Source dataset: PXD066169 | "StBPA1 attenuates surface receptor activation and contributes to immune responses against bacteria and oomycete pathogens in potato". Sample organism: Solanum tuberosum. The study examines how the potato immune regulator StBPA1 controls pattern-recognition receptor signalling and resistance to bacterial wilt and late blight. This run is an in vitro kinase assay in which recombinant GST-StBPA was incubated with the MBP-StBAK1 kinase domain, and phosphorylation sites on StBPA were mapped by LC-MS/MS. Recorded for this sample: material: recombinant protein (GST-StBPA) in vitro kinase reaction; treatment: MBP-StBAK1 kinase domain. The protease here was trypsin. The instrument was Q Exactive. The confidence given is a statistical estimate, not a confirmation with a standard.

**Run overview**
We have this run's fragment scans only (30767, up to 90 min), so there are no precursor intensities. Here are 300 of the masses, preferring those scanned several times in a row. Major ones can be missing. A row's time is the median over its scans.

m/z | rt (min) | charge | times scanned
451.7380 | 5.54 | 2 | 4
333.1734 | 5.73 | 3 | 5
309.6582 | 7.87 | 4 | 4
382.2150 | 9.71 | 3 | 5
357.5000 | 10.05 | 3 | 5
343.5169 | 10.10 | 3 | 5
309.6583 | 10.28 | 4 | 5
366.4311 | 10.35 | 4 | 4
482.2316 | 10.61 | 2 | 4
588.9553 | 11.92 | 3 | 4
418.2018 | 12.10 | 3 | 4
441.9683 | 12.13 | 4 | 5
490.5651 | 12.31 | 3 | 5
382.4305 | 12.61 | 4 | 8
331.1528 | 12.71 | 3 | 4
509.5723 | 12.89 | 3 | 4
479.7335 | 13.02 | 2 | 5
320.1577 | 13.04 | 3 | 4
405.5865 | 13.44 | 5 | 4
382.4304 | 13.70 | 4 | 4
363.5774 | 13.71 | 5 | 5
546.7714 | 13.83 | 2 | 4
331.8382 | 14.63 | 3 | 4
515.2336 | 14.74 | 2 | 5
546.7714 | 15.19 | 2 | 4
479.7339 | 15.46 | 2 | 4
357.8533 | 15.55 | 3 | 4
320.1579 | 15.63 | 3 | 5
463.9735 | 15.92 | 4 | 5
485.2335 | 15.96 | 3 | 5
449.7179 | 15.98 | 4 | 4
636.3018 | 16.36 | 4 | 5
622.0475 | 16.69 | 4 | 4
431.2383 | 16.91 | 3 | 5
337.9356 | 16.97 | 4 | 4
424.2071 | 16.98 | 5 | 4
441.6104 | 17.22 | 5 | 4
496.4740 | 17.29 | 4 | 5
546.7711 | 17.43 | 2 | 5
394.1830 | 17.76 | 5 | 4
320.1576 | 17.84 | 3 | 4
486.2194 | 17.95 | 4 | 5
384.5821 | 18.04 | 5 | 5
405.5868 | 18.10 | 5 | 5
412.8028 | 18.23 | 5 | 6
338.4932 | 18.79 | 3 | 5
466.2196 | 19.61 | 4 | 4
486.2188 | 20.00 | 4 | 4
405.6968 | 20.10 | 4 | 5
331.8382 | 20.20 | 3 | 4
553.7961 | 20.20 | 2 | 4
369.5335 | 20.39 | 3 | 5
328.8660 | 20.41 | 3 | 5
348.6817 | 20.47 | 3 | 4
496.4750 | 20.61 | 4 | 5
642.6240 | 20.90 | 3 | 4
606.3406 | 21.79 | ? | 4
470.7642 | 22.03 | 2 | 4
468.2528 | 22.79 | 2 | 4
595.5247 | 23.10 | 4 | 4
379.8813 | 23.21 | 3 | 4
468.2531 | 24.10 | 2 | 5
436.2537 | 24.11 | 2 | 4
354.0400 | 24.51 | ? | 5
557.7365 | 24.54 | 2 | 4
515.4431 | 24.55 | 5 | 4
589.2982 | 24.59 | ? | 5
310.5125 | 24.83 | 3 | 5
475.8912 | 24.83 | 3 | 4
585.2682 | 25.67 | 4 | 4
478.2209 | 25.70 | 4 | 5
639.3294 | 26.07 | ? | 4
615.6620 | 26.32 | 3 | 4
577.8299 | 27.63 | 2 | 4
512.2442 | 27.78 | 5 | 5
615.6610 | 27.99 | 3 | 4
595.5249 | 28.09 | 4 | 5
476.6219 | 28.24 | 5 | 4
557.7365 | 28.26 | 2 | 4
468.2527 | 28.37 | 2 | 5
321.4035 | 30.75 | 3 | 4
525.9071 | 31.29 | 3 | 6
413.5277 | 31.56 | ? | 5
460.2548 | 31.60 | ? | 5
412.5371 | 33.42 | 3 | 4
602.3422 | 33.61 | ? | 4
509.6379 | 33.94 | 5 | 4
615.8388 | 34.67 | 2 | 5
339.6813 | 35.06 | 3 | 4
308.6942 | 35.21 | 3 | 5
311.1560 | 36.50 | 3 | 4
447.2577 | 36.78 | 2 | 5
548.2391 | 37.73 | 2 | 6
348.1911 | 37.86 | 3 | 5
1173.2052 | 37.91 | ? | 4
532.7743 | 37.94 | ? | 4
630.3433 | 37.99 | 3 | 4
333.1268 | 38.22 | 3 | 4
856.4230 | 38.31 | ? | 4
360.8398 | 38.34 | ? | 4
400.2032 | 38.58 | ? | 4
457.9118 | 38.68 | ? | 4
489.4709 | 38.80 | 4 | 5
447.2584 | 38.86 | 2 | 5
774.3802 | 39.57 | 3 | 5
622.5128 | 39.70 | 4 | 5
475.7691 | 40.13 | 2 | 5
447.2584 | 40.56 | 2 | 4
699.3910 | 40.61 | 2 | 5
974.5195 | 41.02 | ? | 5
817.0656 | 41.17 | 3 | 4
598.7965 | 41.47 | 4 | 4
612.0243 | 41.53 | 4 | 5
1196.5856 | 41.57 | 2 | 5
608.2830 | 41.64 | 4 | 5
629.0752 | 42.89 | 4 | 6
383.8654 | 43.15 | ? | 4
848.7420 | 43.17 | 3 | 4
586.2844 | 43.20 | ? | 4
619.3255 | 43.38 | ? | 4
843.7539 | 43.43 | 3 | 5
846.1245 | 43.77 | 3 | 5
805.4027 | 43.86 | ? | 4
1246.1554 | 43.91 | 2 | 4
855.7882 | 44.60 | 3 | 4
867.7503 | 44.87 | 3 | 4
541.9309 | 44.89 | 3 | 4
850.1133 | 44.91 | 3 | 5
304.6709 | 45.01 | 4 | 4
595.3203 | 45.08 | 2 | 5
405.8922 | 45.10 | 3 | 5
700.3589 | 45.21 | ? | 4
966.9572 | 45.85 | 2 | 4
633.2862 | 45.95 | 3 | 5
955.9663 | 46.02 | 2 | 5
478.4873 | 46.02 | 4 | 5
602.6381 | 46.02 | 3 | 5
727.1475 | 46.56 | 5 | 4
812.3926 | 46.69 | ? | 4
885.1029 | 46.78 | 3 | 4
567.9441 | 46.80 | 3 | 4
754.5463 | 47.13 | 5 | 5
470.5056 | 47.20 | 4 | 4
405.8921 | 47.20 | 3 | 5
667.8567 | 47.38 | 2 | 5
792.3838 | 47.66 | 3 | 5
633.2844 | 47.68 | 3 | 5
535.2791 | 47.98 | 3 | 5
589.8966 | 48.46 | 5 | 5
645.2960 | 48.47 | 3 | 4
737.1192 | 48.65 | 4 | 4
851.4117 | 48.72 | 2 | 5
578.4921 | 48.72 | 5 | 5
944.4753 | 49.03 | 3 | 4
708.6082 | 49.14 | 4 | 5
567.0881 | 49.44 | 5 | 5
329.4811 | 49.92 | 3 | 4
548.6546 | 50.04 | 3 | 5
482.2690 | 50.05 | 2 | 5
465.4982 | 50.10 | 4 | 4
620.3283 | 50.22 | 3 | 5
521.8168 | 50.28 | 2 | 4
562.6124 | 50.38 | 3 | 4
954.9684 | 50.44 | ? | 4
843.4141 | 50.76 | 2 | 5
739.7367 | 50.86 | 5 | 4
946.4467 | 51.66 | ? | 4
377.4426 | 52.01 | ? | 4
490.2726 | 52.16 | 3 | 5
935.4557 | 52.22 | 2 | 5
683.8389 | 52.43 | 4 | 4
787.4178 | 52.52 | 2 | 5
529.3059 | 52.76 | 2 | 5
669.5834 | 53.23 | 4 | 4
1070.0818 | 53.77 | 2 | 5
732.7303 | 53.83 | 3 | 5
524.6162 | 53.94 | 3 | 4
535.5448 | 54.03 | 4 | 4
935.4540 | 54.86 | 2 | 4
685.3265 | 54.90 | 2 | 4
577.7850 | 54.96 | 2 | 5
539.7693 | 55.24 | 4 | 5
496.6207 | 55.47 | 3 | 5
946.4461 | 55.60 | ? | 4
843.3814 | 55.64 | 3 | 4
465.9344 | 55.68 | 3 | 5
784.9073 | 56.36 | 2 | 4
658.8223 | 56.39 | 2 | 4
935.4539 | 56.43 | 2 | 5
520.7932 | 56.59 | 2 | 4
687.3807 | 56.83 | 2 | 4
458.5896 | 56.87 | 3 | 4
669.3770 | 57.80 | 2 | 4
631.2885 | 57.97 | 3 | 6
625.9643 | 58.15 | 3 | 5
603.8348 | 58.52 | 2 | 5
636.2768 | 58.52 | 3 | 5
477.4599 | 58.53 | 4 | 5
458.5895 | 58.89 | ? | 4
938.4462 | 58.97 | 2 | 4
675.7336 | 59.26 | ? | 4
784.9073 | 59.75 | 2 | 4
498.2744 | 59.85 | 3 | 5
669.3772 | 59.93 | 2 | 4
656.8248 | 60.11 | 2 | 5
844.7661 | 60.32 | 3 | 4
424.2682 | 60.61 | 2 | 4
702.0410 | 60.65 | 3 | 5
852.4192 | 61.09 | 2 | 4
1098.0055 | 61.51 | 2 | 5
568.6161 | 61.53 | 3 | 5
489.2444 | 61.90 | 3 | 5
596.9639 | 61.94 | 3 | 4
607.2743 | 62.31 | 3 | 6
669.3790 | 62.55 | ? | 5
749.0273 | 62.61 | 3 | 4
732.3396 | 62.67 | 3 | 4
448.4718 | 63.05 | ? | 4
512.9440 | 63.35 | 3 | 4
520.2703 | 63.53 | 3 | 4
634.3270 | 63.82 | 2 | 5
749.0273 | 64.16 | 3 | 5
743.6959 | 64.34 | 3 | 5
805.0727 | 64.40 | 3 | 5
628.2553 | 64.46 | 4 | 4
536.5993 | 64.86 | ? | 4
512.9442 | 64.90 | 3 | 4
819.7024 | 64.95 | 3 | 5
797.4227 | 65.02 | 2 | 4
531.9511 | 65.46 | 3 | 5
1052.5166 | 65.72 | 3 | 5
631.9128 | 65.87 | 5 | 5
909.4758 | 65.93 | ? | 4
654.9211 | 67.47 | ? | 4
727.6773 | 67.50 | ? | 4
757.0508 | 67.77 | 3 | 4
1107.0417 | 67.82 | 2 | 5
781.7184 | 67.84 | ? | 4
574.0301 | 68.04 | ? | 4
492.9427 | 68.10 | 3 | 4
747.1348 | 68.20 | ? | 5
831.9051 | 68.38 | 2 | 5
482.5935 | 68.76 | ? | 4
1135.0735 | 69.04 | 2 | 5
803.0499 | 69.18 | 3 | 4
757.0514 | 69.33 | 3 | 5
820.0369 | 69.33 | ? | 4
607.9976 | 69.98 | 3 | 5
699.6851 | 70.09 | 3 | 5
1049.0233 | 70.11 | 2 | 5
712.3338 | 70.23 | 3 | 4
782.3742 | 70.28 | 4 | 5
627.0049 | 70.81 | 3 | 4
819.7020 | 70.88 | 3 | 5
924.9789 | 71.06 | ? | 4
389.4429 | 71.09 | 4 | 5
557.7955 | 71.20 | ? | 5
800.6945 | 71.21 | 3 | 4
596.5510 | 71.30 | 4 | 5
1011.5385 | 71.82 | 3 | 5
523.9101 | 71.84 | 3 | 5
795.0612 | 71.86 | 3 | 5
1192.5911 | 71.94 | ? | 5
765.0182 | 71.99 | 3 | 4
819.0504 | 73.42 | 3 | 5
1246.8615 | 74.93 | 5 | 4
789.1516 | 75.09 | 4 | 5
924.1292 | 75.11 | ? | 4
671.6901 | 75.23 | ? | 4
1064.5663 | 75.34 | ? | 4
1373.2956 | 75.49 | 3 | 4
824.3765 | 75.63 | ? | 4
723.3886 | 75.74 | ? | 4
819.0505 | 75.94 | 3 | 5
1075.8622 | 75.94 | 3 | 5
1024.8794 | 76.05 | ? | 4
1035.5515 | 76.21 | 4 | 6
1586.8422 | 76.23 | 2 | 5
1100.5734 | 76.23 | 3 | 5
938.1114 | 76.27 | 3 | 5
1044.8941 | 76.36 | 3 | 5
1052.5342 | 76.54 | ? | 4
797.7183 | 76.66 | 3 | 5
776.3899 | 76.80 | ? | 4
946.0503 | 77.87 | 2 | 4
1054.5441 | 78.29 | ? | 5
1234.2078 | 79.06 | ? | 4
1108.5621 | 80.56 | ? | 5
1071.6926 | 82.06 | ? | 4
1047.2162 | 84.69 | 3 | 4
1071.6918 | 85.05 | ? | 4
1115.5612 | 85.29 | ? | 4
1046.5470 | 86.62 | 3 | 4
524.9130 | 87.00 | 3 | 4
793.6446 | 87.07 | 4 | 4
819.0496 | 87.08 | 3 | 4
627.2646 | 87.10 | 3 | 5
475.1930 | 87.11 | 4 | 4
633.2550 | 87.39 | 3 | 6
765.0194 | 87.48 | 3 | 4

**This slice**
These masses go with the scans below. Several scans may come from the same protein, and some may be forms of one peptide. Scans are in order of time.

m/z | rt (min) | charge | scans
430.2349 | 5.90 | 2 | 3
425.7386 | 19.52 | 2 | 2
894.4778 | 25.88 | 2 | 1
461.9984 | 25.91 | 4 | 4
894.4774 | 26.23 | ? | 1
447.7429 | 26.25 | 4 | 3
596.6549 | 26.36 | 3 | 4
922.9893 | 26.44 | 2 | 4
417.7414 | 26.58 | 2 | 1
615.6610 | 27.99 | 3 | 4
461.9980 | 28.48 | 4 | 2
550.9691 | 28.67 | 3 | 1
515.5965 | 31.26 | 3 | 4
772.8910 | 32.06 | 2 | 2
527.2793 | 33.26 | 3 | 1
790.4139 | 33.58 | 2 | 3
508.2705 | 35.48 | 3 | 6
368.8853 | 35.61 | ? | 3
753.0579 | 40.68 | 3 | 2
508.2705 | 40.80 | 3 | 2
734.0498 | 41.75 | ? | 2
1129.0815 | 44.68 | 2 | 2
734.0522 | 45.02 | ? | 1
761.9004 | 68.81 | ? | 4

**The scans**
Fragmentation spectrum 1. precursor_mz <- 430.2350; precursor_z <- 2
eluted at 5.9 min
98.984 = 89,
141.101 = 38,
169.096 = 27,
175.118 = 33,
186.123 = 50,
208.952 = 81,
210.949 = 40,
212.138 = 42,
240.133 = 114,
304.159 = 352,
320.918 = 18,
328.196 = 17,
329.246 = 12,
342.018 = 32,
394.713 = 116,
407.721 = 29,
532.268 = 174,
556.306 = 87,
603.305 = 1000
Assigned peaks:
y1 175.118
y2 304.159
y4 532.268
y5 603.305
y6 2+ 394.713
b3 328.196
b5 556.306
b2-NH3 240.133
b4-H2O 2+ 212.138
Call: AK(+57.02)ALDER, probability 0.85; else another sequence or form, probability 0.15
Source protein: Nucleic acid binding protein (LOC102601596, M1CKN2)

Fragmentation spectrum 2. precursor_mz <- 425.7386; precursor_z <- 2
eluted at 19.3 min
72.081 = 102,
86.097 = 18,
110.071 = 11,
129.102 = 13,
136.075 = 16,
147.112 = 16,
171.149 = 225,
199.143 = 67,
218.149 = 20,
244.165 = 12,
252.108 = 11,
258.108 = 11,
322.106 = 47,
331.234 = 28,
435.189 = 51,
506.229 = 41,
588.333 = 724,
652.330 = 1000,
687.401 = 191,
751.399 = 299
Assigned peaks:
y1 147.112
y2 218.149
y3 331.234
y6 652.330
y7 751.399
b2 199.143
y1-H2O 129.102
y6-CH4SO 588.333
y7-CH4SO 687.401
a2 171.149
internal-SSM(+15.99) 322.106
internal-SSM(+15.99)L 435.189
imm(V) 72.081
imm(L/I) 86.097
Call: VVSSM(+15.99)LAK, probability 0.99
Source protein: Nucleic acid binding protein (LOC102601596, M1CKN2)

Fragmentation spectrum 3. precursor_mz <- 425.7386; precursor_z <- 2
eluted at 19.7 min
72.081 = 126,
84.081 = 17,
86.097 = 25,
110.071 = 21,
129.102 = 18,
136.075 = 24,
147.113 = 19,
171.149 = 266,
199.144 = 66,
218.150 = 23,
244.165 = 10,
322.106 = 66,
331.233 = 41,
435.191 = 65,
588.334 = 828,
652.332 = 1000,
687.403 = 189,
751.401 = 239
The same precursor as scan 2 and at about the same time. Recurring here: scan 2's b2, y1, y2, y3, y6 and y7.
Assigned peaks:
y1 147.113
y2 218.150
y3 331.233
y6 652.332
y7 751.401
b2 199.144
y1-H2O 129.102
y6-CH4SO 588.334
y7-CH4SO 687.403
a2 171.149
internal-SSM(+15.99) 322.106
internal-SSM(+15.99)L 435.191
imm(V) 72.081
imm(K-NH3) 84.081
imm(L/I) 86.097
Call: VVSSM(+15.99)LAK, probability 0.99
Source protein: Nucleic acid binding protein (LOC102601596, M1CKN2)

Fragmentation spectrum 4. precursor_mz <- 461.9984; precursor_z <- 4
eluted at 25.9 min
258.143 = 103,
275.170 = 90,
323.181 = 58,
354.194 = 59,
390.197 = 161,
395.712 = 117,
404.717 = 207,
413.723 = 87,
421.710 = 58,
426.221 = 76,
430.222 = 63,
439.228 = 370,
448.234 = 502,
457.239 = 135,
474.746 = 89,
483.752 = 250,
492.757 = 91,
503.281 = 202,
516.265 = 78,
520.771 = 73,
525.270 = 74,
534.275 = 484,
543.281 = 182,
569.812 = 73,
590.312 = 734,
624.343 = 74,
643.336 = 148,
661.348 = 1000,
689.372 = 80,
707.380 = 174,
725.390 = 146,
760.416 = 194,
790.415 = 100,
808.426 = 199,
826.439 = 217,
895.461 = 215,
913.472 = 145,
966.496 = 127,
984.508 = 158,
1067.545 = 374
Assigned peaks:
y2 275.170
y3 390.197
y4 503.281
y5 590.312
y6 661.348
y7 760.416
b2 323.181
b5 624.343
b6 725.390
b7 826.439
b7 2+ 413.723
b8 913.472
b8 2+ 457.239
b9 984.508
b9 2+ 492.757
b10 2+ 543.281
b13 3+ 448.234
y2-NH3 258.143
y6-H2O 643.336
b6-H2O 707.380
b6-H2O 2+ 354.194
b7-H2O 808.426
b7-H2O 2+ 404.717
b8-H2O 895.461
b9-H2O 966.496
b9-H2O 2+ 483.752
b10-H2O 1067.545
b10-H2O 2+ 534.275
Call: HK(+57.02)ITSTTSATVASLDQK, probability 0.40; else H(+57.02)KITSTTSATVASLDQK, probability 0.25; else (+57.02)-HKITSTTSATVASLDQK, probability 0.10; else another sequence or form, probability 0.25
Same sequence; the site is what is uncertain.
Source protein: Nucleic acid binding protein (LOC102601596, M1CKN2), if the peptide is right

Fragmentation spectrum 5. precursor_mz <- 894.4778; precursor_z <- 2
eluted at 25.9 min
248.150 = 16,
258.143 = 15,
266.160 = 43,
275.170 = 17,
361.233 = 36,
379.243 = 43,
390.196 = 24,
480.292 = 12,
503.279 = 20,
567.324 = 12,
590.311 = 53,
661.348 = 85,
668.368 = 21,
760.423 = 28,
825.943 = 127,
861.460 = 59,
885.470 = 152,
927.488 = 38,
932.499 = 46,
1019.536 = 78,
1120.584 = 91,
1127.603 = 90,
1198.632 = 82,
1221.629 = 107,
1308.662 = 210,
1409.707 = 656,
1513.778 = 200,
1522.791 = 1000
Assigned peaks:
y2 275.170
y3 390.196
y4 503.279
y5 590.311
y6 661.348
y7 760.423
y8 861.460
y9 932.499
y10 1019.536
y11 1120.584
y12 1221.629
y13 1308.662
y14 1409.707
y15 1522.791
y16 2+ 825.943
b2 266.160
b3 379.243
b4 480.292
b5 567.324
b6 668.368
b9 927.488
b11 1127.603
b12 1198.632
b15 1513.778
y2-NH3 258.143
b2-H2O 248.150
b3-H2O 361.233
parent-H2O 2+ 885.470
Call: HKITSTTSATVASLDQK, probability 0.99
Source protein: Nucleic acid binding protein (LOC102601596, M1CKN2)

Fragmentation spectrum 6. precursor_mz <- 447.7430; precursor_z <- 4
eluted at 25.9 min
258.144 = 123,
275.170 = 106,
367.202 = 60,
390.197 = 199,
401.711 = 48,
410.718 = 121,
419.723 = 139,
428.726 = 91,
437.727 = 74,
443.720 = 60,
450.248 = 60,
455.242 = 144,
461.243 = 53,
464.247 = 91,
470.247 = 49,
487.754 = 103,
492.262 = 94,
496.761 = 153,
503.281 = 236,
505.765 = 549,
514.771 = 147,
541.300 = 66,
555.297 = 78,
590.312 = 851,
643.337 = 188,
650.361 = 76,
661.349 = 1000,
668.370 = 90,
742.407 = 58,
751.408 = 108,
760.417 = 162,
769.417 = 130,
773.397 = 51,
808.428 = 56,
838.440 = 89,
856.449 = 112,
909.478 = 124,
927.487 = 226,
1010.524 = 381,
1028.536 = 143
The same neutral mass as scan 5, at another charge and at about the same time. Shared peaks include that scan's b6, b9, y2, y3, y4, y5, y6 and y7.
Assigned peaks:
y2 275.170
y3 390.197
y4 503.281
y5 590.312
y6 661.349
y7 760.417
b6 668.370
b7 769.417
b8 856.449
b8 2+ 428.726
b9 927.487
b9 2+ 464.247
b10 1028.536
b10 2+ 514.771
b13 2+ 643.337
y2-NH3 258.144
y7-H2O 742.407
b6-H2O 650.361
b7-H2O 751.408
b8-H2O 838.440
b8-H2O 2+ 419.723
b9-H2O 909.478
b9-H2O 2+ 455.242
b10-H2O 1010.524
b10-H2O 2+ 505.765
b11-H2O 2+ 555.297
Call: HKITSTTSATVASLDQK, probability 0.99
Source protein: Nucleic acid binding protein (LOC102601596, M1CKN2)

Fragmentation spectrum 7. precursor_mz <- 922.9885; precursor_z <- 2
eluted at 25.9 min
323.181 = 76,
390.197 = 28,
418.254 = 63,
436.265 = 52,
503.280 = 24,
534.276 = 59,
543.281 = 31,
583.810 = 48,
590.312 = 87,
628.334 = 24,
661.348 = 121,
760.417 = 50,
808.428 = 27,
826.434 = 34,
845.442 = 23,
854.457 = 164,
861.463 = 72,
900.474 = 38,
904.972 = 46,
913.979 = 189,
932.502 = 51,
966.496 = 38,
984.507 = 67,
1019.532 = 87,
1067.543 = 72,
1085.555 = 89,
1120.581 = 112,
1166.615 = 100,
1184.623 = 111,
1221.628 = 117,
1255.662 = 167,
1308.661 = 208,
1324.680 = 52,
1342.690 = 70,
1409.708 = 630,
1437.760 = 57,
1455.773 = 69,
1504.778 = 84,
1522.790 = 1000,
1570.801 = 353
Relative to scan 6, this peptide measures about 57.02 Da heavier. Shared peaks include that scan's y3, y4, y5, y6 and y7. Moved by the same mass, divided by the ion's charge: scan 6's b7 to 826.434, b9 to 984.507, b10 to 1085.555, b10 2+ to 543.281.
Assigned peaks:
y3 390.197
y4 503.280
y5 590.312
y6 661.348
y7 760.417
y8 861.463
y9 932.502
y10 1019.532
y11 1120.581
y12 1221.628
y13 1308.661
y14 1409.708
y15 1522.790
y16 2+ 854.457
b2 323.181
b3 436.265
b7 826.434
b9 984.507
b10 1085.555
b10 2+ 543.281
b11 1184.623
b12 1255.662
b12 2+ 628.334
b13 1342.690
b14 1455.773
b15 1570.801
y15-H2O 1504.778
b3-H2O 418.254
b7-H2O 808.428
b9-H2O 966.496
b10-H2O 1067.543
b10-H2O 2+ 534.276
b11-H2O 1166.615
b11-H2O 2+ 583.810
b13-H2O 1324.680
b14-H2O 1437.760
parent-H2O 2+ 913.979
Call: HK(+57.02)ITSTTSATVASLDQK, probability 0.85; else another sequence or form, probability 0.15
Source protein: Nucleic acid binding protein (LOC102601596, M1CKN2)

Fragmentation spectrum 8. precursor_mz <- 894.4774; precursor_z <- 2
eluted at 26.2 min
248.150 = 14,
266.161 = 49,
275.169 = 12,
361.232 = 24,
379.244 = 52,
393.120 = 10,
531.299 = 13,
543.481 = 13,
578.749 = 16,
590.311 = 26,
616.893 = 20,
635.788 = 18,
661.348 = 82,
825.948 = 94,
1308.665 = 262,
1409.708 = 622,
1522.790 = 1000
The same precursor as scan 5 and at about the same time. Recurring here: scan 5's b3, y2, y5, y6, y13, y14, y15 and y16 2+.
Assigned peaks:
y2 275.169
y5 590.311
y6 661.348
y13 1308.665
y14 1409.708
y15 1522.790
y16 2+ 825.948
b2 266.161
b3 379.244
b2-H2O 248.150
b3-H2O 361.232
Call: HKITSTTSATVASLDQK, probability 0.90
Source protein: Nucleic acid binding protein (LOC102601596, M1CKN2)

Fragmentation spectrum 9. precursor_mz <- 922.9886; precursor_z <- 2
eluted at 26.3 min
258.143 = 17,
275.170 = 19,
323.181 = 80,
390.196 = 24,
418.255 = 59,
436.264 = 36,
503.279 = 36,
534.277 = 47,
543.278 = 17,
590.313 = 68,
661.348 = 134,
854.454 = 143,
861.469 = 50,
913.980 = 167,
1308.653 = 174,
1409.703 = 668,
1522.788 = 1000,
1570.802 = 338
Same precursor as scan 7 and at about the same time. Recurring here: scan 7's y4, y5, y6, y8, y13, y14, y15 and y16 2+.
Assigned peaks:
y2 275.170
y3 390.196
y4 503.279
y5 590.313
y6 661.348
y8 861.469
y13 1308.653
y14 1409.703
y15 1522.788
y16 2+ 854.454
b2 323.181
b3 436.264
b10 2+ 543.278
b15 1570.802
y2-NH3 258.143
b3-H2O 418.255
b10-H2O 2+ 534.277
parent-H2O 2+ 913.980
Call: HK(+57.02)ITSTTSATVASLDQK, probability 0.65; else (+57.02)-HKITSTTSATVASLDQK, probability 0.05; else H(+57.02)KITSTTSATVASLDQK, probability 0.05; else another sequence or form, probability 0.25
Same sequence; the site is what is uncertain.
Source protein: Nucleic acid binding protein (LOC102601596, M1CKN2), if the peptide is right

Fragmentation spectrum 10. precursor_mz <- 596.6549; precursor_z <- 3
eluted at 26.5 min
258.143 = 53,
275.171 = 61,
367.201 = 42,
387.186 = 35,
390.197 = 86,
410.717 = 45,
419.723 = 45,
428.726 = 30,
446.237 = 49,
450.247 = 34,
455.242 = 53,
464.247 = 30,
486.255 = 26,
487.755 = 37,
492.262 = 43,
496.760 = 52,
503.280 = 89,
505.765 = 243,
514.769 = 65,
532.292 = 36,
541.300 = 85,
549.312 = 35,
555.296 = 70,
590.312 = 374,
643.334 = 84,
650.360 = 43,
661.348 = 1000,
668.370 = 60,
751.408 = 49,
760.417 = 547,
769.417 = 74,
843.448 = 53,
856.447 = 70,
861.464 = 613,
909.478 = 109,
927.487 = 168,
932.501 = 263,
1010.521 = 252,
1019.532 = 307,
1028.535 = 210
Same neutral mass as scan 6, at another charge. Recurring here: scan 6's b10 2+, b13 2+, y2, y3, y4, y5, y6 and y7.
Assigned peaks:
y2 275.171
y3 390.197
y4 503.280
y5 590.312
y6 661.348
y7 760.417
y8 861.464
y9 932.501
y10 1019.532
b6 668.370
b7 769.417
b8 856.447
b8 2+ 428.726
b9 927.487
b9 2+ 464.247
b10 1028.535
b10 2+ 514.769
b13 2+ 643.334
y2-NH3 258.143
y4-NH3 486.255
y8-H2O 843.448
b5-H2O 549.312
b6-H2O 650.360
b7-H2O 751.408
b8-H2O 2+ 419.723
b9-H2O 909.478
b9-H2O 2+ 455.242
b10-H2O 1010.521
b10-H2O 2+ 505.765
b11-H2O 2+ 555.296
internal-ASLD 387.186
Call: HKITSTTSATVASLDQK, probability 0.99
Source protein: Nucleic acid binding protein (LOC102601596, M1CKN2)

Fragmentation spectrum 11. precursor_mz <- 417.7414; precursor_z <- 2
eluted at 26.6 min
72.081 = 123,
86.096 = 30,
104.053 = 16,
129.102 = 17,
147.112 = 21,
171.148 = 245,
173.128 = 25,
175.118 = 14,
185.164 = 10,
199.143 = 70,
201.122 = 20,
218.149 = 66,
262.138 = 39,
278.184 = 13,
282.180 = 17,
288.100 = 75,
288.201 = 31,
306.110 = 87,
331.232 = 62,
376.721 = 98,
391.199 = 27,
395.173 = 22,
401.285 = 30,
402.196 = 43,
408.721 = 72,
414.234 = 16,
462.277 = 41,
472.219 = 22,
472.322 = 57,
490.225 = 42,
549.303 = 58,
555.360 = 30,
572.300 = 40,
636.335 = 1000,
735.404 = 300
Relative to scan 2, the neutral mass is about 15.99 Da lighter. The peaks in common include scan 2's b2, y1, y2 and y3. Moved by the same mass: scan 2's y6 to 636.335, y7 to 735.404.
Assigned peaks:
y1 147.112
y2 218.149
y3 331.232
y4 462.277
y5 549.303
y6 636.335
y7 735.404
b2 199.143
y1-H2O 129.102
y2-NH3 201.122
a2 171.148
internal-SSM-H2O 288.100
internal-SSM 306.110
imm(V) 72.081
imm(L/I) 86.096
imm(M) 104.053
Call: VVSSMLAK, probability 0.99
Source protein: Nucleic acid binding protein (LOC102601596, M1CKN2)

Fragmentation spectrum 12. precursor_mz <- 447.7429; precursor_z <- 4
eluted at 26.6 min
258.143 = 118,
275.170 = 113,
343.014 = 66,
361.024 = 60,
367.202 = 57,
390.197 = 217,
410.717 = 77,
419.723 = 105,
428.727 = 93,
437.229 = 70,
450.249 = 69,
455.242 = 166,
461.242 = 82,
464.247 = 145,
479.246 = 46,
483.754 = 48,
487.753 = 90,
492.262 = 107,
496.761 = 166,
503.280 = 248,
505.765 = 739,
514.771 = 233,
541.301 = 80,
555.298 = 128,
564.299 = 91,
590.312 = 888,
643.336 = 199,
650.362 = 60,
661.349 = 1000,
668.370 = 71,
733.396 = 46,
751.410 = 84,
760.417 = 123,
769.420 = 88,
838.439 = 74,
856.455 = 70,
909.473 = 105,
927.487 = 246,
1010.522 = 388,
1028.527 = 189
The same neutral mass as scan 10, at another charge and at about the same time. Shared peaks include that scan's b10 2+, b13 2+, y2, y3, y4, y5, y6 and y7.
Assigned peaks:
y2 275.170
y3 390.197
y4 503.280
y5 590.312
y6 661.349
y7 760.417
b6 668.370
b7 769.420
b8 856.455
b8 2+ 428.727
b9 927.487
b9 2+ 464.247
b10 1028.527
b10 2+ 514.771
b11 2+ 564.299
b13 2+ 643.336
y2-NH3 258.143
b6-H2O 650.362
b7-H2O 751.410
b8-H2O 838.439
b8-H2O 2+ 419.723
b9-H2O 909.473
b9-H2O 2+ 455.242
b10-H2O 1010.522
b10-H2O 2+ 505.765
b11-H2O 2+ 555.298
Call: HKITSTTSATVASLDQK, probability 0.99
Source protein: Nucleic acid binding protein (LOC102601596, M1CKN2)

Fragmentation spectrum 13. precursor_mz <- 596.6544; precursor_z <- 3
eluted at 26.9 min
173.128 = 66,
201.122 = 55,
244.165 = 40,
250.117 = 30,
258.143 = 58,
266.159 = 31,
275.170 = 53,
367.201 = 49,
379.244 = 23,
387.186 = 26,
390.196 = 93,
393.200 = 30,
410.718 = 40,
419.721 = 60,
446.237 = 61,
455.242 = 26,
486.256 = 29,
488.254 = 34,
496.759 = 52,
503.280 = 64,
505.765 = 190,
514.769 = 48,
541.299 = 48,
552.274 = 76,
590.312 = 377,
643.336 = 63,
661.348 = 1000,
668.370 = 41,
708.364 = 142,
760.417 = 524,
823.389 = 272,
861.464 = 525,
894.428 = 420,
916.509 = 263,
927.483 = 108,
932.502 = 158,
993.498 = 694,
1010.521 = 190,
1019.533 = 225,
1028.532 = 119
Same neutral mass as scan 5, at another charge. Recurring here: scan 5's y3, y4, y5, y6, y7, y8, y9 and y10.
Assigned peaks:
y2 275.170
y3 390.196
y4 503.280
y5 590.312
y6 661.348
y7 760.417
y8 861.464
y9 932.502
y10 1019.533
b2 266.159
b3 379.244
b6 668.370
b9 927.483
b10 1028.532
b10 2+ 514.769
b13 2+ 643.336
y2-NH3 258.143
y4-NH3 486.256
b8-H2O 2+ 419.721
b9-H2O 2+ 455.242
b10-H2O 1010.521
b10-H2O 2+ 505.765
internal-TV-CO 173.128
internal-TV 201.122
internal-ASLD 387.186
Call: HKITSTTSATVASLDQK, probability 0.99
Source protein: Nucleic acid binding protein (LOC102601596, M1CKN2)

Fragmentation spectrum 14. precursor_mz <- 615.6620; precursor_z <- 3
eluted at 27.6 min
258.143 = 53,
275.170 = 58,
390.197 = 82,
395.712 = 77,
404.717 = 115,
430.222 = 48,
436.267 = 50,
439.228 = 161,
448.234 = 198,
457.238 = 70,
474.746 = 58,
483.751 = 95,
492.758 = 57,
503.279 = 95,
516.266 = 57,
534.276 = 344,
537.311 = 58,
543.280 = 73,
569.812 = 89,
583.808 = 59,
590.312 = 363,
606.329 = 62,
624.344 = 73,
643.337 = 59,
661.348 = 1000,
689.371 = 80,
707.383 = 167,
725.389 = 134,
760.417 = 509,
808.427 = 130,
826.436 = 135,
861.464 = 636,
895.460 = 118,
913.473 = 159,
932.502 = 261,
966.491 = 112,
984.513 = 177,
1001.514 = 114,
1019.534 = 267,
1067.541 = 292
The same neutral mass as scan 7, in a different charge state, but 2 min later. A modification may sit on another residue here, which would move the fragments between the two sites. The peaks in common include that scan's y3, y4, y5, y6, y7, y8, y9 and y10.
Assigned peaks:
y2 275.170
y3 390.197
y4 503.279
y5 590.312
y6 661.348
y7 760.417
y8 861.464
y9 932.502
y10 1019.534
b3 436.267
b4 537.311
b5 624.344
b6 725.389
b7 826.436
b8 913.473
b8 2+ 457.238
b9 984.513
b9 2+ 492.758
b10 2+ 543.280
y2-NH3 258.143
y6-H2O 643.337
y10-H2O 1001.514
b5-H2O 606.329
b6-H2O 707.383
b7-H2O 808.427
b7-H2O 2+ 404.717
b8-H2O 895.460
b8-H2O 2+ 448.234
b9-H2O 966.491
b9-H2O 2+ 483.751
b10-H2O 1067.541
b10-H2O 2+ 534.276
b11-H2O 2+ 583.808
Call: (+57.02)-HKITSTTSATVASLDQK, probability 0.60; else HK(+57.02)ITSTTSATVASLDQK, probability 0.10; else H(+57.02)KITSTTSATVASLDQK, probability 0.05; else another sequence or form, probability 0.25
Same sequence; the site is what is uncertain.
Source protein: Nucleic acid binding protein (LOC102601596, M1CKN2), if the peptide is right

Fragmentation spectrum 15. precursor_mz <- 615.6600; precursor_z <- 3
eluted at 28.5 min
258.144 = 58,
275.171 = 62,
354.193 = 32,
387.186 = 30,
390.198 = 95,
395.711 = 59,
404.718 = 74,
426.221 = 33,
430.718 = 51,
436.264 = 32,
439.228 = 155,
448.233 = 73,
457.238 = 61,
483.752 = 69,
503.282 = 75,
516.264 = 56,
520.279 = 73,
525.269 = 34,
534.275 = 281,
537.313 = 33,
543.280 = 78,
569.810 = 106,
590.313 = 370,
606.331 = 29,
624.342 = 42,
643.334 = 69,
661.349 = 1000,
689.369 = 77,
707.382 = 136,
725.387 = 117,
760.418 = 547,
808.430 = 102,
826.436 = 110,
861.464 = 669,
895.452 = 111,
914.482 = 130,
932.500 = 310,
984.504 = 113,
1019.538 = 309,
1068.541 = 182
Assigned peaks:
y2 275.171
y3 390.198
y4 503.282
y5 590.313
y6 661.349
y7 760.418
y8 861.464
y9 932.500
y10 1019.538
b3 436.264
b4 537.313
b5 624.342
b6 725.387
b7 826.436
b8 2+ 457.238
b9 984.504
b10 2+ 543.280
y2-NH3 258.144
y6-H2O 643.334
y9-H2O 914.482
b4-NH3 520.279
b5-H2O 606.331
b6-H2O 707.382
b6-H2O 2+ 354.193
b7-H2O 808.430
b7-H2O 2+ 404.718
b8-H2O 895.452
b8-H2O 2+ 448.233
b9-H2O 2+ 483.752
b10-NH3 1068.541
b10-H2O 2+ 534.275
internal-ASLD 387.186
Call: HK(+57.02)ITSTTSATVASLDQK, probability 0.30; else (+57.02)-HKITSTTSATVASLDQK, probability 0.20; else H(+57.02)KITSTTSATVASLDQK, probability 0.20; else another sequence or form, probability 0.30
Same sequence; the site is what is uncertain.
Source protein: Nucleic acid binding protein (LOC102601596, M1CKN2), if the peptide is right

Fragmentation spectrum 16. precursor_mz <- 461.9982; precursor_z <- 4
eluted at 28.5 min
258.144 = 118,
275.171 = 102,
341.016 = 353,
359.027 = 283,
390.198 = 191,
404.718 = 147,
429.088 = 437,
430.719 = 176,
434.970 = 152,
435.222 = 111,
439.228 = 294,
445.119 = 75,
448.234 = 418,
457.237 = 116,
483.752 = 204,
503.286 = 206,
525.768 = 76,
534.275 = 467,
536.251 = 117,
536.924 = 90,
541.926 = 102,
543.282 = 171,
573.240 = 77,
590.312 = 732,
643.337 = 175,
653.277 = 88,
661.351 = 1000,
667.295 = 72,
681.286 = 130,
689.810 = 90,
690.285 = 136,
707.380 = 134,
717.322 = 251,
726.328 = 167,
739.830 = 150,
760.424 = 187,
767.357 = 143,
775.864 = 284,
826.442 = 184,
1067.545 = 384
Assigned peaks:
y2 275.171
y3 390.198
y4 503.286
y5 590.312
y6 661.351
y7 760.424
b7 826.442
b8 2+ 457.237
b10 2+ 543.282
b13 3+ 448.234
y2-NH3 258.144
y6-H2O 643.337
b6-H2O 707.380
b7-H2O 2+ 404.718
b9-H2O 2+ 483.752
b10-H2O 1067.545
b10-H2O 2+ 534.275
Call: HK(+57.02)ITSTTSATVASLDQK, probability 0.35; else H(+57.02)KITSTTSATVASLDQK, probability 0.20; else (+57.02)-HKITSTTSATVASLDQK, probability 0.15; else another sequence or form, probability 0.30
Same sequence; the site is what is uncertain.
Source protein: Nucleic acid binding protein (LOC102601596, M1CKN2), if the peptide is right

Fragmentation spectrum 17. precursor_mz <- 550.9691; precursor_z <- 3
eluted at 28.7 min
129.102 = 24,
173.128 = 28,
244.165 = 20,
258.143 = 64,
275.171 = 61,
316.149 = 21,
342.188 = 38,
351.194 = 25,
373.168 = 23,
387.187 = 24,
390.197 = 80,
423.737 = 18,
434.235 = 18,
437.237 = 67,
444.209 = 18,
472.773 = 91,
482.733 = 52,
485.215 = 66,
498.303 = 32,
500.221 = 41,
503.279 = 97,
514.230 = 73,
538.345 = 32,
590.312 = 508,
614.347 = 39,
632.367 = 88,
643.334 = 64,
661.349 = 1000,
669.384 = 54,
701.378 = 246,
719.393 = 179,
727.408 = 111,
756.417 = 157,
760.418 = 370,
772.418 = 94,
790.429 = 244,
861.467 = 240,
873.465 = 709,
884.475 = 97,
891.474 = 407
Relative to scan 8, the neutral mass is about 137.05 Da lighter. Shared peaks include that scan's y2, y5 and y6.
Assigned peaks:
y2 275.171
y3 390.197
y4 503.279
y5 590.312
y6 661.349
y7 760.418
y8 861.467
b6 632.367
b7 719.393
b8 790.429
b9 891.474
y1-H2O 129.102
y2-NH3 258.143
y3-NH3 373.168
y6-H2O 643.334
b6-H2O 614.347
b7-H2O 701.378
b7-H2O 2+ 351.194
b8-H2O 772.418
b9-H2O 873.465
b9-H2O 2+ 437.237
internal-SLD 316.149
internal-ASLD 387.187
internal-SLDQ 444.209
Call: KITSTTSATVASLDQK, probability 0.99
Source protein: Nucleic acid binding protein (LOC102601596, M1CKN2)

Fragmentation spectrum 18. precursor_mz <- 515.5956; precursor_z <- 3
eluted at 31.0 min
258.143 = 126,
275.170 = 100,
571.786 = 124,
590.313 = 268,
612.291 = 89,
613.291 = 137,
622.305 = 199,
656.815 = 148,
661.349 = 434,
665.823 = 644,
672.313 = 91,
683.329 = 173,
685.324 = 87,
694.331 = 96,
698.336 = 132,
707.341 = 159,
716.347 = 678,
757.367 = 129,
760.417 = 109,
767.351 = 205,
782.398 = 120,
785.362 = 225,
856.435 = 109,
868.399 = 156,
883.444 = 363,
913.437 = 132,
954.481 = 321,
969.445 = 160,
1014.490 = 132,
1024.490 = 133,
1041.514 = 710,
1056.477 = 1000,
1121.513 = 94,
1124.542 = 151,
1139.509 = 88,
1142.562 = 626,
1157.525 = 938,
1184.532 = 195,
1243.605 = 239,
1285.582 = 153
Assigned peaks:
y2 275.170
y5 612.291
y6 683.329
y7 782.398
y8 883.444
y9 954.481
y10 1041.514
y11 1142.562
y11 2+ 571.786
y12 1243.605
y12 2+ 622.305
y13 2+ 665.823
y14 2+ 716.347
y2-NH3 258.143
y10-NH3 1024.490
y11-H2O 1124.542
y13-H2O 2+ 656.815
y14-H2O 2+ 707.341
Call: ITSTTSATVASLDQK with a sodium ion in place of a proton (+21.982 Da); the site is not settled, probability 0.90
Source protein: Nucleic acid binding protein (LOC102601596, M1CKN2)

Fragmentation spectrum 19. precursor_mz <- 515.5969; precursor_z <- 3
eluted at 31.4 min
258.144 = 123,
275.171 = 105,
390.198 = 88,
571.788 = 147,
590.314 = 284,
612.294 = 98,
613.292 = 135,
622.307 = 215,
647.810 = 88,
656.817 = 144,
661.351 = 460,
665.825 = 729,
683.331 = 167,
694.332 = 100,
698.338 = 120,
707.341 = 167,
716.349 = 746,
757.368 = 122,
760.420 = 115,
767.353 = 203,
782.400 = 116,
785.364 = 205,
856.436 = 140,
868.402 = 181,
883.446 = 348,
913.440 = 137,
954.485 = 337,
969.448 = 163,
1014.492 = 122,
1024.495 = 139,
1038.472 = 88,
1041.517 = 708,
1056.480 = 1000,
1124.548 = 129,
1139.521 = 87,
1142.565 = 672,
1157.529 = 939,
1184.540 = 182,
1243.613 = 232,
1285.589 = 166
The same neutral mass and time as scan 18, whose y9, y10, y11, y11 2+, y12, y12 2+, y13 2+ and y14 2+ are here too. So it is probably the same peptide, although on its own this scan gives no match.
Assigned peaks: no ion series assigned
Call: not identified

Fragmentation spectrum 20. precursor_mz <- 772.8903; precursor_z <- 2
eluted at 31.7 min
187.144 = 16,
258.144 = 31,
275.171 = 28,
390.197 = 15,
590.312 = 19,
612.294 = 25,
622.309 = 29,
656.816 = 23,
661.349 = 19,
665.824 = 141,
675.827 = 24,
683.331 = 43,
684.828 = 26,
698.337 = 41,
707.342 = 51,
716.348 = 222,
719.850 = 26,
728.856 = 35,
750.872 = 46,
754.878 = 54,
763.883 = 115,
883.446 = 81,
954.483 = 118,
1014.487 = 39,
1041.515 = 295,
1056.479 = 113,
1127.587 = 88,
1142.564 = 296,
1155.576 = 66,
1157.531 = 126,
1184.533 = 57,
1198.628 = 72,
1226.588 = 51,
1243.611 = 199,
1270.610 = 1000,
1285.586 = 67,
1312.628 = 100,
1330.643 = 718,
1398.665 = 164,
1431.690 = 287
The same neutral mass and time as scan 18, whose y8, y9, y10, y11, y12, y12 2+, y13 2+ and y14 2+ are here too. So this is probably the same peptide, though this scan can't settle it alone.
Assigned peaks: no ion series assigned
Call: no peptide assigned

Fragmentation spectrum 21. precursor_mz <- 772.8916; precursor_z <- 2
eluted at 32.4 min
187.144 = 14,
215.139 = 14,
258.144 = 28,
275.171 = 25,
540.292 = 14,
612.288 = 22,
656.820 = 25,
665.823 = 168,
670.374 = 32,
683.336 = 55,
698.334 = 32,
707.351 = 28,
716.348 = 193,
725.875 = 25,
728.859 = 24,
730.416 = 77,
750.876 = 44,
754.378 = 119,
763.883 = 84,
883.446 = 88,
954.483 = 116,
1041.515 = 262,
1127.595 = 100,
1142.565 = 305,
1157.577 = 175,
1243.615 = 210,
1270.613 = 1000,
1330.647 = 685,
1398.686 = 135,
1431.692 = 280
The same neutral mass as scan 18, at another charge. Shared peaks include that scan's y6, y8, y9, y10, y11, y12, y13 2+ and y14 2+.
Assigned peaks:
y2 275.171
y5 612.288
y6 683.336
y8 883.446
y9 954.483
y10 1041.515
y11 1142.565
y12 1243.615
y13 1330.647
y13 2+ 665.823
y14 1431.692
y14 2+ 716.348
b2 215.139
b13 1270.613
b14 1398.686
y2-NH3 258.144
y13-H2O 2+ 656.820
y14-H2O 2+ 707.351
a2 187.144
parent-H2O 2+ 763.883
Call: ITSTTSATVASLDQK with a sodium ion in place of a proton (+21.982 Da); the site is not settled, probability 0.90
Source protein: Nucleic acid binding protein (LOC102601596, M1CKN2)

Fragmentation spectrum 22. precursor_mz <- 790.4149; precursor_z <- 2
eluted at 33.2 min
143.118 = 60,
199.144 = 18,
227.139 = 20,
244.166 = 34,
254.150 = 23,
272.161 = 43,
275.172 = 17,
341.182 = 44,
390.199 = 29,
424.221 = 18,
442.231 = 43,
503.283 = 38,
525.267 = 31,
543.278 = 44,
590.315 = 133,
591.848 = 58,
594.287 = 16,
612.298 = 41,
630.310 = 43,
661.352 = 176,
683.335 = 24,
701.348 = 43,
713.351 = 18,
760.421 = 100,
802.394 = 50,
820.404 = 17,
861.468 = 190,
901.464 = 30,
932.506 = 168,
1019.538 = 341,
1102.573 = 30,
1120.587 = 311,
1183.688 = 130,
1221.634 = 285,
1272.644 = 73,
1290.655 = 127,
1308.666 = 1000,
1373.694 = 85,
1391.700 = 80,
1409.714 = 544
Assigned peaks:
y2 275.172
y3 390.199
y4 503.283
y5 590.315
y6 661.352
y7 760.421
y8 861.468
y9 932.506
y10 1019.538
y11 1120.587
y12 1221.634
y13 1308.666
y14 1409.714
b2 272.161
b8 820.404
y11-H2O 1102.573
y13-H2O 1290.655
y14-H2O 1391.700
b2-H2O 254.150
b3-H2O 341.182
b4-H2O 442.231
b5-H2O 543.278
b6-H2O 630.310
b7-H2O 701.348
b8-H2O 802.394
b9-H2O 901.464
a1 143.118
a2 244.166
Call: (+57.02)-ITSTTSATVASLDQK, probability 0.45; else another sequence or form, probability 0.55
Source protein: Nucleic acid binding protein (LOC102601596, M1CKN2), if the peptide is right

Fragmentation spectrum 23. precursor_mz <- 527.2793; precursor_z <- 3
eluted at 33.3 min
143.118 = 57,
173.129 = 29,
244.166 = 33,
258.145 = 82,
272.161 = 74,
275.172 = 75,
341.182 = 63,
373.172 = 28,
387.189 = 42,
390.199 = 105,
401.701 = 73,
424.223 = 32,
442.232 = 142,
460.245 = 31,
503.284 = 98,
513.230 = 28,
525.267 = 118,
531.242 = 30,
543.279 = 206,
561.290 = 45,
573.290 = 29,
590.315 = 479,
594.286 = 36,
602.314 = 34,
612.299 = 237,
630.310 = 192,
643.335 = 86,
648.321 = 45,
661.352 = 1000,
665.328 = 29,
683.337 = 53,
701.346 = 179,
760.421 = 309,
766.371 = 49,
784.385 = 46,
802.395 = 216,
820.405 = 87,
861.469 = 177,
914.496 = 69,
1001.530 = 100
Against scan 17, this peptide measures about 71.07 Da lighter. Recurring here: scan 17's y2, y3, y4, y5, y6, y7 and y8. Moved by the same mass: scan 17's b6 to 561.290 (b5 here), b7 to 648.321 (b6 here), b9 to 820.405 (b8 here).
Assigned peaks:
y2 275.172
y3 390.199
y4 503.284
y5 590.315
y6 661.352
y7 760.421
y8 861.469
b2 272.161
b4 460.245
b5 561.290
b6 648.321
b8 820.405
y2-NH3 258.145
y3-NH3 373.172
y5-NH3 573.290
y6-H2O 643.335
y9-H2O 914.496
y10-H2O 1001.530
y12-H2O 2+ 602.314
b3-H2O 341.182
b4-H2O 442.232
b5-H2O 543.279
b6-H2O 630.310
b7-H2O 701.346
b8-H2O 802.395
a1 143.118
a2 244.166
internal-ASLD 387.189
Call: (+57.02)-ITSTTSATVASLDQK, probability 0.70; else another sequence or form, probability 0.30
Source protein: Nucleic acid binding protein (LOC102601596, M1CKN2), if the peptide is right

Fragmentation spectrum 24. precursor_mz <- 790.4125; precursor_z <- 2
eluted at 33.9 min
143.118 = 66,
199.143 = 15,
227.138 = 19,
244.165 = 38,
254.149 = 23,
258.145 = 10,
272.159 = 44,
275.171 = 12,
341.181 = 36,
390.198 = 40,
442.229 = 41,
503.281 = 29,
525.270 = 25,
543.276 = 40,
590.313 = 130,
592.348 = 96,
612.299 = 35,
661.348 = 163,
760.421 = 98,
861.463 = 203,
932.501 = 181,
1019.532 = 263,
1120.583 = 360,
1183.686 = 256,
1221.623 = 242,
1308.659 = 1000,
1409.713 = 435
Relative to scan 17, the neutral mass is about 71.08 Da lighter. Recurring here: scan 17's y2, y3, y4, y5, y6, y7 and y8.
Assigned peaks:
y2 275.171
y3 390.198
y4 503.281
y5 590.313
y6 661.348
y7 760.421
y8 861.463
y9 932.501
y10 1019.532
y11 1120.583
y12 1221.623
y13 1308.659
y14 1409.713
b2 272.159
y2-NH3 258.145
b2-H2O 254.149
b3-H2O 341.181
b4-H2O 442.229
b5-H2O 543.276
a1 143.118
a2 244.165
Call: (+57.02)-ITSTTSATVASLDQK, probability 0.60; else another sequence or form, probability 0.40
Source protein: Nucleic acid binding protein (LOC102601596, M1CKN2), if the peptide is right

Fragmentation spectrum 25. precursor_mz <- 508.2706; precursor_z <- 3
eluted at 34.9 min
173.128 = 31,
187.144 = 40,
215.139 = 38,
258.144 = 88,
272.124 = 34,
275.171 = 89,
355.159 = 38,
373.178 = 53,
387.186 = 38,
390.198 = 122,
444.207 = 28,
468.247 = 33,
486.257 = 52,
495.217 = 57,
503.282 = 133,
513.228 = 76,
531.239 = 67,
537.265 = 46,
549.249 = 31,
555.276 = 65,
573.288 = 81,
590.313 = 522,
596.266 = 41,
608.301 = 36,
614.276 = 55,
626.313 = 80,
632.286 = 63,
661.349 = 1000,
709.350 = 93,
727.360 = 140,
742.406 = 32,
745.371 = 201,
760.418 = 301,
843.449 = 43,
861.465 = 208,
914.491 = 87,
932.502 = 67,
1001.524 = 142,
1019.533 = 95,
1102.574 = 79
Compared with scan 18, the neutral mass is about 21.97 Da lighter. Recurring here: scan 18's y2. Shifted by that mass: that scan's y5 to 590.313, y6 to 661.349, y7 to 760.418, y8 to 861.465, y9 to 932.502.
Assigned peaks:
y2 275.171
y3 390.198
y4 503.282
y5 590.313
y6 661.349
y7 760.418
y8 861.465
y9 932.502
y10 1019.533
b2 215.139
y2-NH3 258.144
y7-H2O 742.406
y8-H2O 843.449
y9-H2O 914.491
y10-H2O 1001.524
y11-H2O 1102.574
b5-H2O 486.257
b6-H2O 573.288
b8-H2O 745.371
a2 187.144
internal-ASLD 387.186
internal-SLDQ 444.207
Call: ITSTTSATVASLDQK, probability 0.99
Source protein: Nucleic acid binding protein (LOC102601596, M1CKN2)

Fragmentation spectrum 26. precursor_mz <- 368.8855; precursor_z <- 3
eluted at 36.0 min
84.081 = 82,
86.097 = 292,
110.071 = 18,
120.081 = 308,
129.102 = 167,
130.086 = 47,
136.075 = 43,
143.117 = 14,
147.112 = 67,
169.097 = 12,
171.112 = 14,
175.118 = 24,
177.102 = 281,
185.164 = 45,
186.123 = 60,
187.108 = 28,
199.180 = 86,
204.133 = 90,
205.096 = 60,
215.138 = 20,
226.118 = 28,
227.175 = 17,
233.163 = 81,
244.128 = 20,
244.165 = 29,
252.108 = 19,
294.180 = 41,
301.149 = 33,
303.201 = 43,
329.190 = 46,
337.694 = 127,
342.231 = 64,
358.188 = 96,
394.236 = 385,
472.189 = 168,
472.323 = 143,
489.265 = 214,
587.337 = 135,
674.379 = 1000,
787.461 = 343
Assigned peaks:
y1 147.112
y2 204.133
y3 303.201
y5 489.265
y7 674.379
y7 2+ 337.694
y8 787.461
y8 2+ 394.236
b2 205.096
y1-H2O 129.102
y1-NH3 130.086
y2-H2O 186.123
y2-NH3 187.108
a2 177.102
internal-LG-CO 143.117
internal-LG 171.112
internal-IL-CO 199.180
internal-IL 227.175
internal-KD 244.128
internal-GKD 301.149
imm(K-NH3) 84.081
imm(L/I) 86.097
imm(F) 120.081
Call: GFILGKDAVGK, probability 0.99
Source protein: Nucleic acid binding protein (LOC102601596, M1CKN2)

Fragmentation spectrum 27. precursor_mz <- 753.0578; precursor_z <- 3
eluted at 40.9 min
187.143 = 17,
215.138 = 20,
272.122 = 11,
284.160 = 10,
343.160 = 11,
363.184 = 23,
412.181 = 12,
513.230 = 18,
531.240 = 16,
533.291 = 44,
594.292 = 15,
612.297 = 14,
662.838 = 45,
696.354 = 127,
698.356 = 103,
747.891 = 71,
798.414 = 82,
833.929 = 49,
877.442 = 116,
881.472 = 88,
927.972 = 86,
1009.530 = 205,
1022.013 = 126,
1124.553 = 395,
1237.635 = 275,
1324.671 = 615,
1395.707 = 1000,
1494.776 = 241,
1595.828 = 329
Compared with scan 25, the neutral mass is about 734.36 Da heavier. The peaks in common include that scan's b2. Moved by the same mass: that scan's y2 to 1009.530 (y8 here), y3 to 1124.553 (y9 here), y4 to 1237.635 (y10 here), y5 to 1324.671 (y11 here), y6 to 1395.707 (y12 here).
Assigned peaks:
y3 363.184
y5 533.291
y6 696.354
y7 881.472
y8 1009.530
y9 1124.553
y10 1237.635
y11 1324.671
y11 2+ 662.838
y12 1395.707
y12 2+ 698.356
y13 1494.776
y13 2+ 747.891
y14 1595.828
y14 2+ 798.414
y15 2+ 833.929
y16 2+ 877.442
y17 2+ 927.972
y19 2+ 1022.013
b2 215.138
b3-H2O 284.160
a2 187.143
Call: ITSTTSATVASLDQK(+57.02)YGLSEK, probability 0.90
Source protein: Nucleic acid binding protein (LOC102601596, M1CKN2)

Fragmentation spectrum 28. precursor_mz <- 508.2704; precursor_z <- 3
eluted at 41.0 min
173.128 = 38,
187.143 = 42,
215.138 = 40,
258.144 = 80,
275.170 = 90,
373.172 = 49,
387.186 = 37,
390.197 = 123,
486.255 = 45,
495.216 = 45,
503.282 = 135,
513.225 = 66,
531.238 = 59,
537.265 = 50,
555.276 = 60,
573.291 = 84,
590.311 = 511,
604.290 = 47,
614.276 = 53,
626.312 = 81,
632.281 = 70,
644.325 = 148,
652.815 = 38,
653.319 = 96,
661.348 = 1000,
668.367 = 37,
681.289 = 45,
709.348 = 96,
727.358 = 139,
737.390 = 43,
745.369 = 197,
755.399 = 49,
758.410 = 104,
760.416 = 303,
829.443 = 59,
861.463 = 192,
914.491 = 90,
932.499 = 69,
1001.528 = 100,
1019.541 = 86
Same precursor as scan 25, but 6 min later. The peaks in common include that scan's y3, y4, y5, y6, y7, y8, y9 and y10.
Assigned peaks:
y2 275.170
y3 390.197
y4 503.282
y5 590.311
y6 661.348
y7 760.416
y8 861.463
y9 932.499
y10 1019.541
b2 215.138
y2-NH3 258.144
y3-NH3 373.172
y9-H2O 914.491
y10-H2O 1001.528
b5-H2O 486.255
b6-H2O 573.291
b7-H2O 644.325
b8-H2O 745.369
a2 187.143
internal-ASLD 387.186
Call: ITSTTSATVASLDQK, probability 0.99
Source protein: Nucleic acid binding protein (LOC102601596, M1CKN2)

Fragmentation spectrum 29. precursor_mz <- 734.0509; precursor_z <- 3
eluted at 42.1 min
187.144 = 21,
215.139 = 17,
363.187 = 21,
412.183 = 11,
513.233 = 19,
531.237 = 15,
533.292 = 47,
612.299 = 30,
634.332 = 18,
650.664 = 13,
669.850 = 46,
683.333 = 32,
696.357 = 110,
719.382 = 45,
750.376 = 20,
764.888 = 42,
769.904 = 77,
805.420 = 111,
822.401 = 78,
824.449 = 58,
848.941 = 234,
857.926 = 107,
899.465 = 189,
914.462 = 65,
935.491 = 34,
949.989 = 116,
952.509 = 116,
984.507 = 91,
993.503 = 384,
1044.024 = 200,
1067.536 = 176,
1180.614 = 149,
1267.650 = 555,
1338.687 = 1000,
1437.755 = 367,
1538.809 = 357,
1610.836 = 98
Compared with scan 27, the neutral mass is about 57.02 Da lighter. Recurring here: scan 27's b2, y3, y5 and y6. Shifted by that mass: that scan's y7 to 824.449, y8 to 952.509, y9 to 1067.536, y10 to 1180.614, y11 to 1267.650.
Assigned peaks:
y3 363.187
y5 533.292
y6 696.357
y7 824.449
y8 952.509
y9 1067.536
y10 1180.614
y11 1267.650
y11 2+ 634.332
y12 1338.687
y12 2+ 669.850
y13 1437.755
y13 2+ 719.382
y14 1538.809
y14 2+ 769.904
y15 2+ 805.420
y16 2+ 848.941
y17 2+ 899.465
y18 2+ 949.989
y19 2+ 993.503
y20 2+ 1044.024
b2 215.139
y8-NH3 935.491
y19-H2O 2+ 984.507
a2 187.144
Call: ITSTTSATVASLDQKYGLSEK, probability 0.99
Source protein: Nucleic acid binding protein (LOC102601596, M1CKN2)

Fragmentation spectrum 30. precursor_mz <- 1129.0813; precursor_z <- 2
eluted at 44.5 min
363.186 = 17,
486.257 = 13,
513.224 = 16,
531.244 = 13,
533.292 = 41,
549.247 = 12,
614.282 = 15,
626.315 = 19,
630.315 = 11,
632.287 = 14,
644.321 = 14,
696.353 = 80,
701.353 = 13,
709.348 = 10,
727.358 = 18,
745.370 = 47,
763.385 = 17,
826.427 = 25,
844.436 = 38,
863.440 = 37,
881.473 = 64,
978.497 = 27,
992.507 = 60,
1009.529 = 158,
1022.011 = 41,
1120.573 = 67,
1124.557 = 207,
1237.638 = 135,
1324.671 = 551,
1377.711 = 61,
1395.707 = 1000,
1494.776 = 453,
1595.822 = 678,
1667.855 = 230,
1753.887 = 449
Same neutral mass as scan 27, in a different charge state, but 4 min later. The peaks in common include scan 27's y8, y9, y10, y11, y12, y13, y14 and y19 2+.
Assigned peaks:
y3 363.186
y5 533.292
y6 696.353
y7 881.473
y8 1009.529
y9 1124.557
y10 1237.638
y11 1324.671
y12 1395.707
y13 1494.776
y14 1595.822
y16 1753.887
y18 2+ 978.497
y19 2+ 1022.011
b8 763.385
y8-NH3 992.507
b5-H2O 486.257
b7-H2O 644.321
b8-H2O 745.370
b9-H2O 844.436
parent-NH3 2+ 1120.573
Call: ITSTTSATVASLDQK(+57.02)YGLSEK, probability 0.75; else another sequence or form, probability 0.25
Source protein: Nucleic acid binding protein (LOC102601596, M1CKN2), if the peptide is right

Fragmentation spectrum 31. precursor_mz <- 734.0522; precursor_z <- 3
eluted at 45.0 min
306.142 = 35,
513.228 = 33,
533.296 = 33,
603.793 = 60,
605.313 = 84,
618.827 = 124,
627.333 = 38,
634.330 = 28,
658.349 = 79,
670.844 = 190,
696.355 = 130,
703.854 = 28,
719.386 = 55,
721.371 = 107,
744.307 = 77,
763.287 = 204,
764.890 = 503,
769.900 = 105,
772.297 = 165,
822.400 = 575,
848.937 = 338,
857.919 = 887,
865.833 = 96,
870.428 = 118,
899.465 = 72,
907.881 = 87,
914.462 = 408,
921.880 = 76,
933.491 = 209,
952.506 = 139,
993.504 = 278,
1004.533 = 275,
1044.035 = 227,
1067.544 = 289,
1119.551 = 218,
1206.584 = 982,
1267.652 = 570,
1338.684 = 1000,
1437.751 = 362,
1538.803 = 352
The same precursor as scan 29, but 3 min later. Recurring here: scan 29's y13, y13 2+, y14, y14 2+, y16 2+, y17 2+, y19 2+ and y20 2+.
Assigned peaks:
y5 533.296
y6 696.355
y8 952.506
y9 1067.544
y11 1267.652
y11 2+ 634.330
y12 1338.684
y13 1437.751
y13 2+ 719.386
y14 1538.803
y14 2+ 769.900
y16 2+ 848.937
y17 2+ 899.465
y19 2+ 993.504
y20 2+ 1044.035
b10 933.491
Call: ITSTTSATVASLDQKYGLSEK, probability 0.99
Source protein: Nucleic acid binding protein (LOC102601596, M1CKN2)

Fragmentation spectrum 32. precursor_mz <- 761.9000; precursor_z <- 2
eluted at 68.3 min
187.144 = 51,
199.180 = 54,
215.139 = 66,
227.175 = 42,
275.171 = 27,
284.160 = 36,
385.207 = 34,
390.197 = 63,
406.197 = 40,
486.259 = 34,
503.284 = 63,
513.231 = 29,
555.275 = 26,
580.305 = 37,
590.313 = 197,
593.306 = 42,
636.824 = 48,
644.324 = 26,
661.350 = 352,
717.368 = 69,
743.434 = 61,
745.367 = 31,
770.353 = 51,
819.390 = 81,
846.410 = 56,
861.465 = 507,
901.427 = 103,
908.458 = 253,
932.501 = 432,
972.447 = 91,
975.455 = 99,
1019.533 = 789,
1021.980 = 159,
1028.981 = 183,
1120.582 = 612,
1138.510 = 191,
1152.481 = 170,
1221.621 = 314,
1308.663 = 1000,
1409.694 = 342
The same neutral mass as scan 28, in a different charge state, but 27 min later. Shared peaks include scan 28's y2, y3, y4, y5, y6, y8, y9 and y10.
Assigned peaks:
y2 275.171
y3 390.197
y4 503.284
y5 590.313
y6 661.350
y8 861.465
y9 932.501
y10 1019.533
y11 1120.582
y12 1221.621
y13 1308.663
b2 215.139
b3-H2O 284.160
b4-H2O 385.207
b5-H2O 486.259
b7-H2O 644.324
b8-H2O 745.367
a2 187.144
Call: ITSTTSATVASLDQK, probability 0.99
Source protein: Nucleic acid binding protein (LOC102601596, M1CKN2)

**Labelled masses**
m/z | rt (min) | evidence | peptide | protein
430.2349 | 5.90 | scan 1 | AK(+57.02)ALDER | Nucleic acid binding protein (M1CKN2)
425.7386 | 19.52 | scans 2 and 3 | VVSSM(+15.99)LAK | Nucleic acid binding protein (M1CKN2)
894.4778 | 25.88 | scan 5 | HKITSTTSATVASLDQK | Nucleic acid binding protein (M1CKN2)
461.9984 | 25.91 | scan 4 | HK(+57.02)ITSTTSATVASLDQK (only a guess) | Nucleic acid binding protein (M1CKN2), if the peptide is right
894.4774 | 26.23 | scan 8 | HKITSTTSATVASLDQK | Nucleic acid binding protein (M1CKN2)
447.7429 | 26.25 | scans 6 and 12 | HKITSTTSATVASLDQK | Nucleic acid binding protein (M1CKN2)
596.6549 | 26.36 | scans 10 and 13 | HKITSTTSATVASLDQK | Nucleic acid binding protein (M1CKN2)
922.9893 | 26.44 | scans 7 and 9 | HK(+57.02)ITSTTSATVASLDQK | Nucleic acid binding protein (M1CKN2)
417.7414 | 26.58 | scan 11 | VVSSMLAK | Nucleic acid binding protein (M1CKN2)
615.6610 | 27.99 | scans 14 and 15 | (+57.02)-HKITSTTSATVASLDQK (uncertain) | Nucleic acid binding protein (M1CKN2), if the peptide is right
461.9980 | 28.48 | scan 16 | HK(+57.02)ITSTTSATVASLDQK (only a guess) | Nucleic acid binding protein (M1CKN2), if the peptide is right
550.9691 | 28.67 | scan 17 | KITSTTSATVASLDQK | Nucleic acid binding protein (M1CKN2)
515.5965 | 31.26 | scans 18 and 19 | ITSTTSATVASLDQK plus a sodium ion in place of a proton (+21.982 Da), site not determined | Nucleic acid binding protein (M1CKN2)
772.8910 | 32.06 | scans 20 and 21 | ITSTTSATVASLDQK plus a sodium ion in place of a proton (+21.982 Da), site not determined | Nucleic acid binding protein (M1CKN2)
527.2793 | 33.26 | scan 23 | (+57.02)-ITSTTSATVASLDQK (uncertain) | Nucleic acid binding protein (M1CKN2), if the peptide is right
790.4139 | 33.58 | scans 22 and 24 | (+57.02)-ITSTTSATVASLDQK (uncertain) | Nucleic acid binding protein (M1CKN2), if the peptide is right
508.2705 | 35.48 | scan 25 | ITSTTSATVASLDQK | Nucleic acid binding protein (M1CKN2)
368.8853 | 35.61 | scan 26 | GFILGKDAVGK | Nucleic acid binding protein (M1CKN2)
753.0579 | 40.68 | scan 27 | ITSTTSATVASLDQK(+57.02)YGLSEK | Nucleic acid binding protein (M1CKN2)
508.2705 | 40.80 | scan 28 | ITSTTSATVASLDQK | Nucleic acid binding protein (M1CKN2)
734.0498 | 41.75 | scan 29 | ITSTTSATVASLDQKYGLSEK | Nucleic acid binding protein (M1CKN2)
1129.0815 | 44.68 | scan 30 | ITSTTSATVASLDQK(+57.02)YGLSEK (uncertain) | Nucleic acid binding protein (M1CKN2), if the peptide is right
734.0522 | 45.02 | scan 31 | ITSTTSATVASLDQKYGLSEK | Nucleic acid binding protein (M1CKN2)
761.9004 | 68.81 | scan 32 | ITSTTSATVASLDQK | Nucleic acid binding protein (M1CKN2)

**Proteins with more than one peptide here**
- Scans 1, 2, 3, 5, 6, 7, 8, 10, 11, 12, 13, 17, 18, 21, 25, 26, 27, 28, 29, 31 and 32: 7 peptides of Nucleic acid binding protein (LOC102601596, M1CKN2). These scans cover residues 110-158 of its 340 residues. Scans 4, 9, 14, 15, 16, 22, 23, 24 and 30 may belong here too.